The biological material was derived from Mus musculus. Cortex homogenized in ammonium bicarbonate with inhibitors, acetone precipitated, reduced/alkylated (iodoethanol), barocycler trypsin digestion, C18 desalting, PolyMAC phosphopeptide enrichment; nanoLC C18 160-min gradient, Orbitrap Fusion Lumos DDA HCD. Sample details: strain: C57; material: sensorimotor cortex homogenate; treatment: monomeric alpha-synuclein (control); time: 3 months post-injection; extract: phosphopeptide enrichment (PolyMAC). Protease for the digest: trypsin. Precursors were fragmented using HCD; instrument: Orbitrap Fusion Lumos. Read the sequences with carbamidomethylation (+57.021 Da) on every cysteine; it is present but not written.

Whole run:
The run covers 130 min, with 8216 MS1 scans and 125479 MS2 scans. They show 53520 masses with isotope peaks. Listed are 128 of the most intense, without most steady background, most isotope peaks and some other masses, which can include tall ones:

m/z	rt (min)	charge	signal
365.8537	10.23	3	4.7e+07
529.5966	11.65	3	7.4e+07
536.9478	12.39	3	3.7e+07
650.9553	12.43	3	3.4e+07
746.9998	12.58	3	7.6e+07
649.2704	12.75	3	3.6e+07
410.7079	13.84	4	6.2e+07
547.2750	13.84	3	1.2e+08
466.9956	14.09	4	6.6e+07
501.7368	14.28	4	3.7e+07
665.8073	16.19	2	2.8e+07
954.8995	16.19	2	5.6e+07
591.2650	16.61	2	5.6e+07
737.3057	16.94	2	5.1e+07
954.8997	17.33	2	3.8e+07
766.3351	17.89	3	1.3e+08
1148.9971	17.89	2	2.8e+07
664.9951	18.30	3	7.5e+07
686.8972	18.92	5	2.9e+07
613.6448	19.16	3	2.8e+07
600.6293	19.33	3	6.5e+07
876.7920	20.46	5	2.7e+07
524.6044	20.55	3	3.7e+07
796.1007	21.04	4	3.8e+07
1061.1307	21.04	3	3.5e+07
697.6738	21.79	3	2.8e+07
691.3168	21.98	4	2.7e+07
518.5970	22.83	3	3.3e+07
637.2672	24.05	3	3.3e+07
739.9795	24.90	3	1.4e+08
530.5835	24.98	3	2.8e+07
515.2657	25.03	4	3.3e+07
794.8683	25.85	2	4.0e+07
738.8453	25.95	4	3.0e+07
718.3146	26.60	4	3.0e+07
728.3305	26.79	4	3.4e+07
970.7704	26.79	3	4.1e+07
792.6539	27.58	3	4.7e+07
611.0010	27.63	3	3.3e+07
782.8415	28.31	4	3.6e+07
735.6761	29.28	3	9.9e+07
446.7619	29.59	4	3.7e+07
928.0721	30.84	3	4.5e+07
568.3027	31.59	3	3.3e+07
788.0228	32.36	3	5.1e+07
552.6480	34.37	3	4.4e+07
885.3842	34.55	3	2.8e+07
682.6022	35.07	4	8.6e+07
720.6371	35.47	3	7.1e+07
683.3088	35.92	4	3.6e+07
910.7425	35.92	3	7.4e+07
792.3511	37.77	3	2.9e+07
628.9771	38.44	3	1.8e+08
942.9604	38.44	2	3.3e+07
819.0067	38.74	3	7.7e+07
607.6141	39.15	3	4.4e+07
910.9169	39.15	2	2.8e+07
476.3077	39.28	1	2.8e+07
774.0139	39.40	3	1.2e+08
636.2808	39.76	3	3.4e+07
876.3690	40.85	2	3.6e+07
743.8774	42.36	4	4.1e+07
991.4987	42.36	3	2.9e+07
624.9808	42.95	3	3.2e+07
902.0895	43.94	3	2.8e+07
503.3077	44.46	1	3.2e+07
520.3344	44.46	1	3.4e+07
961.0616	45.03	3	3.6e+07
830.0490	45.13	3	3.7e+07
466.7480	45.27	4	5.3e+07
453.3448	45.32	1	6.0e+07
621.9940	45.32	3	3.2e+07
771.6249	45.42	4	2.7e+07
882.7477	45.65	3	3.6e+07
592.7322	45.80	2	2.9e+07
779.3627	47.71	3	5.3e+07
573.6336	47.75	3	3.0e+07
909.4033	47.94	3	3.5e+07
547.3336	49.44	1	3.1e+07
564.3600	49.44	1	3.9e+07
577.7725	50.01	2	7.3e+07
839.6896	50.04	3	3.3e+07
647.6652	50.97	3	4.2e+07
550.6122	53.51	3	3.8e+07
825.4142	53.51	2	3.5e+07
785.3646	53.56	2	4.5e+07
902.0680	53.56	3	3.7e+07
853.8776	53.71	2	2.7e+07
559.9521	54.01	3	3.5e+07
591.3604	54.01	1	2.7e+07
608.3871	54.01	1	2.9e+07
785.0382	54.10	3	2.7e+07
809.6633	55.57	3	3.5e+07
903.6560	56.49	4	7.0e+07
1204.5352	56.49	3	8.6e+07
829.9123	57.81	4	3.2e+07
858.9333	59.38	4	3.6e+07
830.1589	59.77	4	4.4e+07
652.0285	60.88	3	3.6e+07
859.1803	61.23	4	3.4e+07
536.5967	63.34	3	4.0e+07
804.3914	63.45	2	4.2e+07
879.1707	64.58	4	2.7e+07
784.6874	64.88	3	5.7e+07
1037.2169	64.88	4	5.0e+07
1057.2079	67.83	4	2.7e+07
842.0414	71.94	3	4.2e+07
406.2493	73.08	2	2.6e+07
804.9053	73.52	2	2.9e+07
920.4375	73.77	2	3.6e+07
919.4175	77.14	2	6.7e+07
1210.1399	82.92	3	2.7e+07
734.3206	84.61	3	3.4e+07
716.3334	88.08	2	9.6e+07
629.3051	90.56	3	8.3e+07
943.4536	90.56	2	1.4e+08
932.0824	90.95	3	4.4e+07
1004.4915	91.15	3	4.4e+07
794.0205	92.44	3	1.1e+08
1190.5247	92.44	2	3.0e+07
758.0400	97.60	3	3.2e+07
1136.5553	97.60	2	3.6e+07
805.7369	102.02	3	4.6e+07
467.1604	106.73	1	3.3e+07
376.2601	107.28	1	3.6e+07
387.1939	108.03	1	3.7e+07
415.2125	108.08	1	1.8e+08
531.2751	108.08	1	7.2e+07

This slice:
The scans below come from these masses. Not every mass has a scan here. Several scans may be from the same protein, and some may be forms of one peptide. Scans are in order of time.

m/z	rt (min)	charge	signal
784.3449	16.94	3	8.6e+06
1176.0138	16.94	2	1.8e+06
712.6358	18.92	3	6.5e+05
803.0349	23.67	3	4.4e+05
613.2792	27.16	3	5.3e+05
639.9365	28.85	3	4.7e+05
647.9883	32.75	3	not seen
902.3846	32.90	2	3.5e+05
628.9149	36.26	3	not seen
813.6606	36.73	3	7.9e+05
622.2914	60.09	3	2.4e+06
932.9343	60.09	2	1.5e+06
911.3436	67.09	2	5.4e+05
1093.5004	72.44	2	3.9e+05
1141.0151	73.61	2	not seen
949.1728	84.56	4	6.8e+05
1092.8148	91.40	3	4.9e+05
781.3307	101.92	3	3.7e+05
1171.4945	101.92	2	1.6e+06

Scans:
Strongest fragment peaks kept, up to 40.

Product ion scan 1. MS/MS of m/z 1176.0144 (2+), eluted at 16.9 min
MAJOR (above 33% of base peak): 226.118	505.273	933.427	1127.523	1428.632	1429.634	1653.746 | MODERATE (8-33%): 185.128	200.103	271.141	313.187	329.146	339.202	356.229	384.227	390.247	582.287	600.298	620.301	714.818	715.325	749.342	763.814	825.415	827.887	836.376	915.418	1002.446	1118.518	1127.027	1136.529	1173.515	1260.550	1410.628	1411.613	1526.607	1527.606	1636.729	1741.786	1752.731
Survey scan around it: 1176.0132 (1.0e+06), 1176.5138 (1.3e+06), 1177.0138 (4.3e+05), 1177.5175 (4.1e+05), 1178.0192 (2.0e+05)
Potential peptides:
#1 LAAGAESPQPASGNS(ph)PSEDDRSK, almost certain, 99%
Source protein: Protein kinase C epsilon type (Prkce, P16054)
Fragment assignments: y8 933.427, y14-H3PO4 isotope 1429.634, y14-H3PO4 1428.632, y4 505.273, p-H3PO4++ isotope 1127.523, y16-H3PO4 1653.746, PQ internal 226.118, y3 390.247, y5 620.301, p-H3PO4++ 1127.027, y12-H3PO4 1260.550, y14 isotope 1527.606, y8-H2O 915.418, y14-H3PO4++ isotope 715.325, y14 1526.607, b7 600.298, AAGA internal 271.141, y11-H3PO4 1173.515, y9-H3PO4 1002.446, AAG internal 200.103, b9 825.415, b4 313.187, y14-H3PO4++ 714.818, b2 185.128, b7-H2O 582.287, AGAE internal 329.146, y6 749.342, y14++ 763.814, a5 356.229, b5 384.227, y7 836.376

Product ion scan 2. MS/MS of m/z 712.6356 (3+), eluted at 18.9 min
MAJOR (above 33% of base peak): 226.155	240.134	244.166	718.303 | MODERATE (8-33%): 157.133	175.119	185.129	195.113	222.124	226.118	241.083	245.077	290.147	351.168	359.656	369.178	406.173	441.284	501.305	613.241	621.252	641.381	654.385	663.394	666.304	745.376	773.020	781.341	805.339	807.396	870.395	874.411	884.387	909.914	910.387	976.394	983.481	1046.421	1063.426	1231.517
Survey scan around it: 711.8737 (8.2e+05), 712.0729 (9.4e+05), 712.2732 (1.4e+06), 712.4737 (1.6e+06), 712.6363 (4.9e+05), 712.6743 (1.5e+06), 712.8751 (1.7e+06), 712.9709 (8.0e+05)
Compared with scan 1, the neutral mass is about 215.13 Da lighter. Shared peaks include that scan's b2. Shifted by that mass: scan 1's y3 to 175.119 (y1 here), y4 to 290.147 (y2 here), y7 to 621.252 (y5 here), y8 to 718.303 (y6 here).
Potential peptides:
#1 LAAGAES(ph)PQPASGNSPSEDDR, highly likely, 90%
Source protein: Protein kinase C epsilon type (Prkce, P16054)
Fragment assignments: y6 718.303, y10 1063.426, y1 175.119, y12 1231.517, b9-H3PO4 807.396, y2 290.147, y7 805.339, y9 976.394, b2 185.129, y10-NH3 1046.421, a2 157.133, y6++ 359.656, y5 621.252

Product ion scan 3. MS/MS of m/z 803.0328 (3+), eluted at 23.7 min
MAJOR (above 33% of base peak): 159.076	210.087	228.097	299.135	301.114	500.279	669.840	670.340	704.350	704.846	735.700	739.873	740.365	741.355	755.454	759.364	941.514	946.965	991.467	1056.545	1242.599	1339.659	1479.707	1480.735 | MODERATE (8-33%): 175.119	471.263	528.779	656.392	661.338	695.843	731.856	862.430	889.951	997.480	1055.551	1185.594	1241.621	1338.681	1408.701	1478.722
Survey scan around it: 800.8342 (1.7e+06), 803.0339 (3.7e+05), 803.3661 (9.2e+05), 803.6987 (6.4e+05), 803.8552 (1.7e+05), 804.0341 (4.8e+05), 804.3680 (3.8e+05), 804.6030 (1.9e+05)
Potential peptides:
#1 ASSATDGQLAS(ph)PGENGEVRPGQAK, highly likely, 90%
Source protein: Protein kinase C epsilon type (Prkce, P16054)
Fragment assignments: b3-H2O 228.097, y9 941.514, y15-H3PO4++ 739.873, y5 500.279, b2 159.076, y7 755.454, DGQ internal 301.114, b4-H2O 299.135, y14-H3PO4++ isotope 704.846, y13++ 669.840, y14-H3PO4++ 704.350, y9++ 471.263, y15-H3PO4 1478.722, y13 1338.681, y6 656.392, y10 1055.551, y13-NH3++ 661.338, y12 1241.621

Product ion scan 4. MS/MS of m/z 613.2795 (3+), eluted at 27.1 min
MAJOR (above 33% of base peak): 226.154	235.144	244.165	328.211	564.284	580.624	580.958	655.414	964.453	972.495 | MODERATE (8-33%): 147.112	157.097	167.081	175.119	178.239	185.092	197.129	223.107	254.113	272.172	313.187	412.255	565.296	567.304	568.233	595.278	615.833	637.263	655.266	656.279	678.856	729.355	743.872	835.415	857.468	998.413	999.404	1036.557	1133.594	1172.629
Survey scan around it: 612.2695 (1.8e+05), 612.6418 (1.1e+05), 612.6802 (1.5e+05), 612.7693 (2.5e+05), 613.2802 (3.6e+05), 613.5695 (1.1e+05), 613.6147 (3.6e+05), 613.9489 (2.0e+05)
Potential peptides:
#1 S(ph)PSADQSLDDSPSKVPK, highly likely, 90%
#2 SPS(ph)ADQSLDDSPSKVPK, less likely, 10%
Source protein: Potassium voltage-gated channel subfamily KQT member 2 (Kcnq2, Q9Z351)
Fragment assignments (first sequence): y2 244.165, p-H3PO4+++ isotope 580.958, p-H3PO4+++ 580.624, y6 655.414, y6++ 328.211, y2-H2O 226.154, y9 972.495, PS internal 185.092, b3-H3PO4 254.113, PSK internal 313.187, b7-H3PO4 655.266, PSKV internal 412.255, y1 147.112, b10-H3PO4 998.413, y14++ 743.872, PS-CO internal 157.097, b2-H3PO4 167.081, y8 857.468, VP internal 197.129, b6-H3PO4 568.233, y11 1172.629

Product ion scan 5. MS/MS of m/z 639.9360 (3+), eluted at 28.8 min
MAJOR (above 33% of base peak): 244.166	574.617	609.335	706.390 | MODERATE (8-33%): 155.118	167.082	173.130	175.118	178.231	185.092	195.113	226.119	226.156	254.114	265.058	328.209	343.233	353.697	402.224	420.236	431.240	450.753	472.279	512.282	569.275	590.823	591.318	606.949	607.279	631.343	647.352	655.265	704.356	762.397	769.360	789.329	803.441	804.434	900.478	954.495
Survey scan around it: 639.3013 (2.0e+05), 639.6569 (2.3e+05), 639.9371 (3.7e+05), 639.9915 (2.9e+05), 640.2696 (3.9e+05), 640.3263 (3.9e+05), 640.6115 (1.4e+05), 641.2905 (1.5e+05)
Potential peptides:
#1 S(ph)PSADQSLDDS(ph)PSKVPK, more likely than not, 75%
#2 SPSADQS(ph)LDDS(ph)PSKVPK, less likely, 10%
#3 SPS(ph)ADQSLDDS(ph)PSKVPK, less likely, 5%
Source protein: Potassium voltage-gated channel subfamily KQT member 2 (Kcnq2, Q9Z351)
Fragment assignments (first sequence): y2 244.166, p-H3PO4+++ 607.279, y9-H3PO4 954.495, b3-H3PO4 254.114, y2-H2O 226.156, y8-H3PO4++ 420.236, y6++ 328.209, b2 265.058, y3 343.233, b2-H3PO4 167.082, b7-H3PO4 655.265

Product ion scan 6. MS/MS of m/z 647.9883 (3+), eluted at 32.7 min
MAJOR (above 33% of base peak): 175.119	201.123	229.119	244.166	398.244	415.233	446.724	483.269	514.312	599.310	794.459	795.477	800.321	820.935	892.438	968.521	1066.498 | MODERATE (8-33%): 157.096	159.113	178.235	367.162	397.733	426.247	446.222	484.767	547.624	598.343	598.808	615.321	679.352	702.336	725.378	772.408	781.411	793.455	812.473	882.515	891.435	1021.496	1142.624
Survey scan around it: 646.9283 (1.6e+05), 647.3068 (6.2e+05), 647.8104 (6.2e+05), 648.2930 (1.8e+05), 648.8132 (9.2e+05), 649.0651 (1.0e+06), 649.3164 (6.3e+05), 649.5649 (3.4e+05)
Potential peptides:
#1 KS(ph)SSSSGVPYSPAIPNKR, less likely, 25%
#2 KSSS(ph)SSGVPYSPAIPNKR, less likely, 20%
#3 KSSSS(ph)SGVPYSPAIPNKR, less likely, 15%
#4 KSS(ph)SSSGVPYSPAIPNKR, less likely, 15%
#5 anything else, less likely, 25%
Source protein: Exocyst complex component 7 (Exoc7, O35250), if the peptide is right
Fragment assignments (first sequence): y7 795.477, b8 800.321, y7++ 398.244, y4 514.312, y1 175.119, y8 882.515, p-H3PO4+++ 615.321, y10 1142.624, b8-H3PO4 702.336

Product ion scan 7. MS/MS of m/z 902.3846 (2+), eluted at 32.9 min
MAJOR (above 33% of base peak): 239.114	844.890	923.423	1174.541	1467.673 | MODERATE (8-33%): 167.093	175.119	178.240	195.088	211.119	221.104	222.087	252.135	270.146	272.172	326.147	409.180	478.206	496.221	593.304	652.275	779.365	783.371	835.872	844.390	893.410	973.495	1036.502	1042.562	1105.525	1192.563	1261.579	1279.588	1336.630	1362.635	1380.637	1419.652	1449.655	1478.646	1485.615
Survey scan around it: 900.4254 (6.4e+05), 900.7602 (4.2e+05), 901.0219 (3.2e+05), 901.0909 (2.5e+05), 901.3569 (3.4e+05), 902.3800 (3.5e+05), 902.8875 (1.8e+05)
Potential peptides:
#1 THSTSSS(ph)IGSGESPFSR, highly likely, 85%
#2 THSTSS(ph)SIGSGESPFSR, less likely, 10%
Source protein: Protein NDRG3 (Ndrg3, Q9QYF9)
Fragment assignments (first sequence): b2 239.114, y9 923.423, y15-H3PO4 1467.673, b3 326.147, y5 593.304, y10 1036.502, y14-H3PO4 1380.637, y1 175.119, y12-H3PO4 1192.563, y11-H3PO4 1105.525, y13-H3PO4 1279.588, a2 211.119, b4-H2O 409.180, y7 779.365, b2-H2O 221.104, b5-H2O 496.221, b8-H3PO4 783.371

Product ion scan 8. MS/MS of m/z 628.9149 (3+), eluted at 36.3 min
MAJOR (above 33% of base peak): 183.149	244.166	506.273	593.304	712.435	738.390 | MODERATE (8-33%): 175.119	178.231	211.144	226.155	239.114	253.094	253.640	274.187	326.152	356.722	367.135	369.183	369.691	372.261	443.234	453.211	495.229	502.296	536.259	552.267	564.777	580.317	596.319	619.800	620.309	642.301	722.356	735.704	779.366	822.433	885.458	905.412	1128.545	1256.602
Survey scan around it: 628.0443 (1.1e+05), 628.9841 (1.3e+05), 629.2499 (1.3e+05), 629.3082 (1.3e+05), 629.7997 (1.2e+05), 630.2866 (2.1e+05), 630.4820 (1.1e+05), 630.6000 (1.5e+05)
Potential peptides:
#1 THSTSS(ph)SIGS(ph)GESPFSR picked at isotope +1, less likely, 25%
#2 THSTS(ph)SSIGS(ph)GESPFSR picked at isotope +1, less likely, 20%
#3 THSTSSS(ph)IGS(ph)GESPFSR picked at isotope +1, less likely, 20%
#4 THST(ph)SSSIGS(ph)GESPFSR picked at isotope +1, less likely, 15%
#5 anything else, less likely, 20%
Source protein: Protein NDRG3 (Ndrg3, Q9QYF9), if the peptide is right
Fragment assignments (first sequence): y5 593.304, y4 506.273, y9-H3PO4 905.412, y9-H3PO4++ 453.211, y1 175.119, b2 239.114, y6 722.356, y4++ 253.640, y7 779.366

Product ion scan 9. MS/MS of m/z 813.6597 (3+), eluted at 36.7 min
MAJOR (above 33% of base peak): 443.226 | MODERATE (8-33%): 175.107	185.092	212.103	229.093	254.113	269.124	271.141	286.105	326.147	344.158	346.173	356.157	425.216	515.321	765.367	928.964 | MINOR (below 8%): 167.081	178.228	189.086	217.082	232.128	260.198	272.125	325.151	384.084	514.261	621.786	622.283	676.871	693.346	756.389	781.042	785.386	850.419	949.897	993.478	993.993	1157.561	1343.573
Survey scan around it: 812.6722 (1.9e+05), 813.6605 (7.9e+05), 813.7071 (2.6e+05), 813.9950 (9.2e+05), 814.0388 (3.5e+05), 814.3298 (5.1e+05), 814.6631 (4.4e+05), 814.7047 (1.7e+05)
Potential peptides:
#1 SES(ph)PTCKSCKS(ph)ELPSSAPGGGGV, less likely, 35%
#2 SES(ph)PTCKS(ph)CKSELPSSAPGGGGV, less likely, 25%
#3 SES(ph)PT(ph)CKSCKSELPSSAPGGGGV, less likely, 10%
#4 SES(ph)PTCKSCKSELPS(ph)SAPGGGGV, less likely, 5%
#5 anything else, less likely, 25%
Source protein: FXYD domain-containing ion transport regulator 7 (Fxyd7, P59648), if the peptide is right
Fragment assignments (first sequence): y6 443.226, PGGG internal 269.124, y2 175.107, PGGGG internal 326.147, PGG internal 212.103, b3-H3PO4 286.105, PSS-H2O internal 254.113, PS internal 185.092, y5 346.173, GGGG internal 229.093, y4-H2O 271.141, a2 189.086, y7 514.261, y3 232.128, b17-H3PO4++ 949.897, b2 217.082, PSS internal 272.125, b3 384.084, PS-H2O internal 167.081, y10 785.386

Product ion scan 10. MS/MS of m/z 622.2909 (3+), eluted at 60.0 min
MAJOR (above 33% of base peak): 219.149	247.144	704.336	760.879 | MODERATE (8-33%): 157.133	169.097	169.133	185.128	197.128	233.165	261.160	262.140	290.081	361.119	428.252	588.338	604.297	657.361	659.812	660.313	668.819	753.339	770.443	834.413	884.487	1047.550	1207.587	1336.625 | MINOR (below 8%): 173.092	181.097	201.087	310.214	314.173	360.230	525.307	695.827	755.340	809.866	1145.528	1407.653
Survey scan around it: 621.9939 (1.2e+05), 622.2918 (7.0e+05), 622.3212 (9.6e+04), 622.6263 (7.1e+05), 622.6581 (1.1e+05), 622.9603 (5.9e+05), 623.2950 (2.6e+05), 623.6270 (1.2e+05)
Potential peptides:
#1 VFLAECYNLS(ph)PTKDK, almost certain, 99%
Source protein: NT-3 growth factor receptor (Ntrk3, Q6VNS1)
Fragment assignments: a2 219.149, b2 247.144, y13-H3PO4++ 760.879, y12-H3PO4++ 704.336, y5 588.338, y8-H3PO4 884.487, y7-H3PO4 770.443, FL-CO internal 233.165, y10-H3PO4++ 604.297, y9-H3PO4 1047.550, y2 262.140, y11-H3PO4++ 668.819, y6-H3PO4 657.361, LA internal 185.128, y10-H3PO4 1207.587, LA-CO internal 157.133, y14-H3PO4++ 834.413, AEC internal 361.119, FL internal 261.160, EC internal 290.081, y11-H3PO4 1336.625, AE internal 201.087, b3 360.230, y13++ 809.866, LAE internal 314.173, y9 1145.528, y6 755.340, y12-H3PO4 1407.653, AE-CO internal 173.092

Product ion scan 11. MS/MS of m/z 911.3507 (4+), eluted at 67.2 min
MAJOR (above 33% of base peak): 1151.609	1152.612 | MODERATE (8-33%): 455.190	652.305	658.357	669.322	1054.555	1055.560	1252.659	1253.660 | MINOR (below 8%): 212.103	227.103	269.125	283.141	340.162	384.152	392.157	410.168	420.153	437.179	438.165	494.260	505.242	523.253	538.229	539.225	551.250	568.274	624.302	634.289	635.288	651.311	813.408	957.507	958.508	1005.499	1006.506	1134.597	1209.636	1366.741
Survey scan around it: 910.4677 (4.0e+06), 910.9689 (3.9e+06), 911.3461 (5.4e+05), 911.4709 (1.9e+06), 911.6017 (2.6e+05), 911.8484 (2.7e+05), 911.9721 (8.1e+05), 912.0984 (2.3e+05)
Potential peptides:
#1 M(ox)QS(ph)IARDSDEGSEEEFFDAHENLYCT(ph)EEK, less likely, 15%
#2 M(ox)QSIARDS(ph)DEGSEEEFFDAHENLYCT(ph)EEK, less likely, 10%
#3 M(ox)QSIARDSDEGS(ph)EEEFFDAHENLYCT(ph)EEK, less likely, 5%
#4 anything else, more likely than not, 70%
Source protein: Membrane-associated phosphatidylinositol transfer protein 2 (Pitpnm2, Q6ZPQ6), if the peptide is right
Fragment assignments (first sequence): b2-CH4SO 212.103, b6++ 392.157
Likely interfering peptide: DGPNALTPPPTTPEWVK, 2+, precursor 910.47. Ions: b4 384.152, b5 455.190, b6 568.274, y5 658.357, b7 669.322, y8 957.507, y9 1054.555, y10 1151.609, y11 1252.659

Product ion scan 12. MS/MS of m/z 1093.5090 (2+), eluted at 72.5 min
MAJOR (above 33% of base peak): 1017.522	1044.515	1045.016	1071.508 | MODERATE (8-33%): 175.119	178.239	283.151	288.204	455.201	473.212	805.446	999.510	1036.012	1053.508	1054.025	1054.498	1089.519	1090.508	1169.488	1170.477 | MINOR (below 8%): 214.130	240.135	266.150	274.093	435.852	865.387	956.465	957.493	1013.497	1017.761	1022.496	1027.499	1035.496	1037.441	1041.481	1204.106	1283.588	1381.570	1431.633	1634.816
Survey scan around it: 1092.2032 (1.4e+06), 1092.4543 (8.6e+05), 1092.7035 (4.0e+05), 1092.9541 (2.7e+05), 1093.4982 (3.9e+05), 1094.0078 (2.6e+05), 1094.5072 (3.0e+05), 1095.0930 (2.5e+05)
Potential peptides:
#1 RGS(ph)GDTSSLIDPDTSLSELR, about even, 55%
#2 RGSGDTSS(ph)LIDPDTSLSELR, less likely, 10%
#3 RGSGDT(ph)SSLIDPDTSLSELR, less likely, 10%
#4 RGSGDTS(ph)SLIDPDTSLSELR, less likely, 10%
Source protein: Leucine-rich repeat flightless-interacting protein 2 (Lrrfip2, Q91WK0)
Fragment assignments (first sequence): p-H3PO4++ isotope 1045.016, y9 1017.522, p-H3PO4++ 1044.515, b11-H3PO4 1071.508, y7 805.446, b5-H3PO4 455.201, b3-H3PO4 283.151, y1 175.119, b11 1169.488, y2 288.204, y9-H2O 999.510, b13-H3PO4 1283.588, b10-NH3 1037.441, b2 214.130, b13 1381.570

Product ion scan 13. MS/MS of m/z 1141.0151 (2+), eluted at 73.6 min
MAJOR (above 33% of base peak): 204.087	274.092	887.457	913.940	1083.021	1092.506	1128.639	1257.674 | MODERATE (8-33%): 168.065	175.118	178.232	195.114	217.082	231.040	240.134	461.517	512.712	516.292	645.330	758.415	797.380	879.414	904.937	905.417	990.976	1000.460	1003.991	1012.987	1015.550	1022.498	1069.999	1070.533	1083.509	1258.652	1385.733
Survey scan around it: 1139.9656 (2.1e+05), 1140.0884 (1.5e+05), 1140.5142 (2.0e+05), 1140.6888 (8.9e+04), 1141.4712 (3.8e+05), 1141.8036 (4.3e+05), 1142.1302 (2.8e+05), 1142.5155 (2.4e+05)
Potential peptides:
#1 SAPTS(ph)PCDQELKELENNIR, highly likely, 90%
#2 SAPT(ph)SPCDQELKELENNIR, less likely, 5%
Source protein: Protein kinase C epsilon type (Prkce, P16054)
Fragment assignments (first sequence): y15-H3PO4++ 913.940, y7 887.457, y9 1128.639, y10 1257.674, y4 516.292, y1 175.118, y11 1385.733, y5 645.330, y6 758.415, y8 1015.550, y17-H3PO4++ 1012.987

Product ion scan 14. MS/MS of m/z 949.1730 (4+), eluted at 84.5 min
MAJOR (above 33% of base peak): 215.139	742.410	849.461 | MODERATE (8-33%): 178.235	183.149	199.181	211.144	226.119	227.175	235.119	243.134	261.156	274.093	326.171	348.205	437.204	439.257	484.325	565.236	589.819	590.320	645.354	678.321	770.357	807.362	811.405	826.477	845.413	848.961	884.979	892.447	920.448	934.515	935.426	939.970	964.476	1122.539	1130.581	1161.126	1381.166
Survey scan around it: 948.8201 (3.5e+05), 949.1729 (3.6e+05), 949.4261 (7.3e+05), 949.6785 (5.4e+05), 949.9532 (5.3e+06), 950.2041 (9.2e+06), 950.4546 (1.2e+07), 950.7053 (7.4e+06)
Potential peptides:
#1 LLEPLDLSGGDEDEGEAAGGPRGDNAS(ph)PS(ph)PSGTPLVR picked at isotope +1, less likely, 30%
#2 LLEPLDLS(ph)GGDEDEGEAAGGPRGDNASPS(ph)PSGTPLVR picked at isotope +1, less likely, 10%
#3 LLEPLDLS(ph)GGDEDEGEAAGGPRGDNAS(ph)PSPSGTPLVR picked at isotope +1, less likely, 10%
#4 anything else, about even, 50%
Source protein: Superkiller complex protein 2 (Skic2, Q6NZR5), if the peptide is right
Fragment assignments (first sequence): y8 826.477, a2 199.181, y4 484.325, b2 227.175

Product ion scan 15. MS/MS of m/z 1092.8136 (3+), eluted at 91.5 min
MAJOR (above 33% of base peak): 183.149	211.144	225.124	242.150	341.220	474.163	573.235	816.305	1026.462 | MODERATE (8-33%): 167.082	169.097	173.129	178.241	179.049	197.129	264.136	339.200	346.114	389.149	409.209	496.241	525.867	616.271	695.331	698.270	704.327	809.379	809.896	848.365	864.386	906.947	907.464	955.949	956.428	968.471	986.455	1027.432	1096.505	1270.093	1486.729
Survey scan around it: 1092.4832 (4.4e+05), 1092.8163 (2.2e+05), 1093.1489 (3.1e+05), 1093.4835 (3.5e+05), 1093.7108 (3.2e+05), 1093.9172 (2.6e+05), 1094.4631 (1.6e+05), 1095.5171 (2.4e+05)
Potential peptides:
#1 LQPLPSCEVCT(ph)PPS(ph)PKEVQSWAQSFDK picked at isotope +1, about even, 60%
#2 LQPLPS(ph)CEVCTPPS(ph)PKEVQSWAQSFDK picked at isotope +1, less likely, 20%
#3 LQPLPSCEVCT(ph)PPSPKEVQS(ph)WAQSFDK picked at isotope +1, less likely, 5%
#4 anything else, less likely, 15%
Source protein: Regulator of G-protein signaling 19 (Rgs19, Q9CX84)
Fragment assignments (first sequence): b2 242.150, PSCE internal 474.163, b2-NH3 225.124, PSCEV internal 573.235, y14-H3PO4++ 809.896, y16++ 955.949, y4 496.241, y16-H3PO4++ 906.947, y3 409.209, y9 1096.505, y7-NH3 864.386, b3 339.200, CEV internal 389.149, y6 695.331

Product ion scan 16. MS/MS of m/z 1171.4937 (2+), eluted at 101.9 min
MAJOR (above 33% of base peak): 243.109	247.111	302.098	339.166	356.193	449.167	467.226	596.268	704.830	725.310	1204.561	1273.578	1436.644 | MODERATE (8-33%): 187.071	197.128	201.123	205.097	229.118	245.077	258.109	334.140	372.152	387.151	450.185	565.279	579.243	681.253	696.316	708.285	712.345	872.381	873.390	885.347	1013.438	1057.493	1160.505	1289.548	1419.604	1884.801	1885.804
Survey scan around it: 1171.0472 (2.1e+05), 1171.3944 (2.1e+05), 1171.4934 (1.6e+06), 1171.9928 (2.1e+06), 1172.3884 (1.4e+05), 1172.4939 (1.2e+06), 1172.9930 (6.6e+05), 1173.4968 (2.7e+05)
Potential peptides:
#1 (pyro)-QINQEEFKGFS(ph)YFGEDLMP, almost certain, 99%
Source protein: Protein kinase C epsilon type (Prkce, P16054)
Fragment assignments: b5 596.268, b4 467.226, b6 725.310, FGED internal 449.167, b11-H3PO4 1273.578, GED internal 302.098, b3 339.166, INQ internal 356.193, y2 247.111, b12-H3PO4 1436.644, NQ internal 243.109, b10 1204.561, b5-NH3 579.243, b9 1057.493, b16-H3PO4 isotope 1885.804, a2 197.128, GF internal 205.097, b6-NH3 708.285, GE internal 187.071, ED internal 245.077, DL-CO internal 201.123, FGE internal 334.140, b16-H3PO4 1884.801, QEE internal 387.151, b7 isotope 873.390, QE internal 258.109, DL internal 229.118, b7 872.381, NQE internal 372.152

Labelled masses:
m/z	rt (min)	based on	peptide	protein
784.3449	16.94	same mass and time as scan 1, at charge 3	LAAGAESPQPASGNS(ph)PSEDDRSK	Prkce
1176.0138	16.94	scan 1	LAAGAESPQPASGNS(ph)PSEDDRSK	Prkce
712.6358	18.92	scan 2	LAAGAES(ph)PQPASGNSPSEDDR	Prkce
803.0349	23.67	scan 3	ASSATDGQLAS(ph)PGENGEVRPGQAK	Prkce
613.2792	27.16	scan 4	S(ph)PSADQSLDDSPSKVPK (site uncertain)	Kcnq2
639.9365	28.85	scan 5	S(ph)PSADQSLDDS(ph)PSKVPK (site uncertain)	Kcnq2
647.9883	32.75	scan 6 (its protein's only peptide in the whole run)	KS(ph)SSSSGVPYSPAIPNKR (only a guess)	Exoc7, if the peptide is right (rests on one peptide)
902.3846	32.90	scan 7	THSTSSS(ph)IGSGESPFSR (site uncertain)	Ndrg3
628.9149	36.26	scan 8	THSTSS(ph)SIGS(ph)GESPFSR picked at isotope +1 (only a guess)	Ndrg3, if the peptide is right
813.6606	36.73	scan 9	SES(ph)PTCKSCKS(ph)ELPSSAPGGGGV (only a guess)	Fxyd7, if the peptide is right
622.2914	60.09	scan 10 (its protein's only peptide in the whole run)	VFLAECYNLS(ph)PTKDK	Ntrk3 (rests on one peptide)
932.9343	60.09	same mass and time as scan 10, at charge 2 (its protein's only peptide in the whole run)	VFLAECYNLS(ph)PTKDK	Ntrk3 (rests on one peptide)
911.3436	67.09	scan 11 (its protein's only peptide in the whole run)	M(ox)QS(ph)IARDSDEGSEEEFFDAHENLYCT(ph)EEK (only a guess)	Pitpnm2, if the peptide is right (rests on one peptide)
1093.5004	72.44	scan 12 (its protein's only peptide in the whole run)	RGS(ph)GDTSSLIDPDTSLSELR (site uncertain)	Lrrfip2 (rests on one peptide)
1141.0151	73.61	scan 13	SAPTS(ph)PCDQELKELENNIR (site uncertain)	Prkce
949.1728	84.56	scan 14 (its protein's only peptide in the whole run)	LLEPLDLSGGDEDEGEAAGGPRGDNAS(ph)PS(ph)PSGTPLVR picked at isotope +1 (only a guess)	Skic2, if the peptide is right (rests on one peptide)
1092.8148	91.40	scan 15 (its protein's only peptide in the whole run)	LQPLPSCEVCT(ph)PPS(ph)PKEVQSWAQSFDK picked at isotope +1 (site uncertain)	Rgs19 (rests on one peptide)
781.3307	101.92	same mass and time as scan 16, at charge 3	(pyro)-QINQEEFKGFS(ph)YFGEDLMP	Prkce
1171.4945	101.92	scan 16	(pyro)-QINQEEFKGFS(ph)YFGEDLMP	Prkce

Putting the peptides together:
- Scans 1, 2, 3, 13 and 16: 5 peptides of Protein kinase C epsilon type (Prkce, P16054). These scans cover residues 323-364, 378-401 and 719-737 of its 737 residues.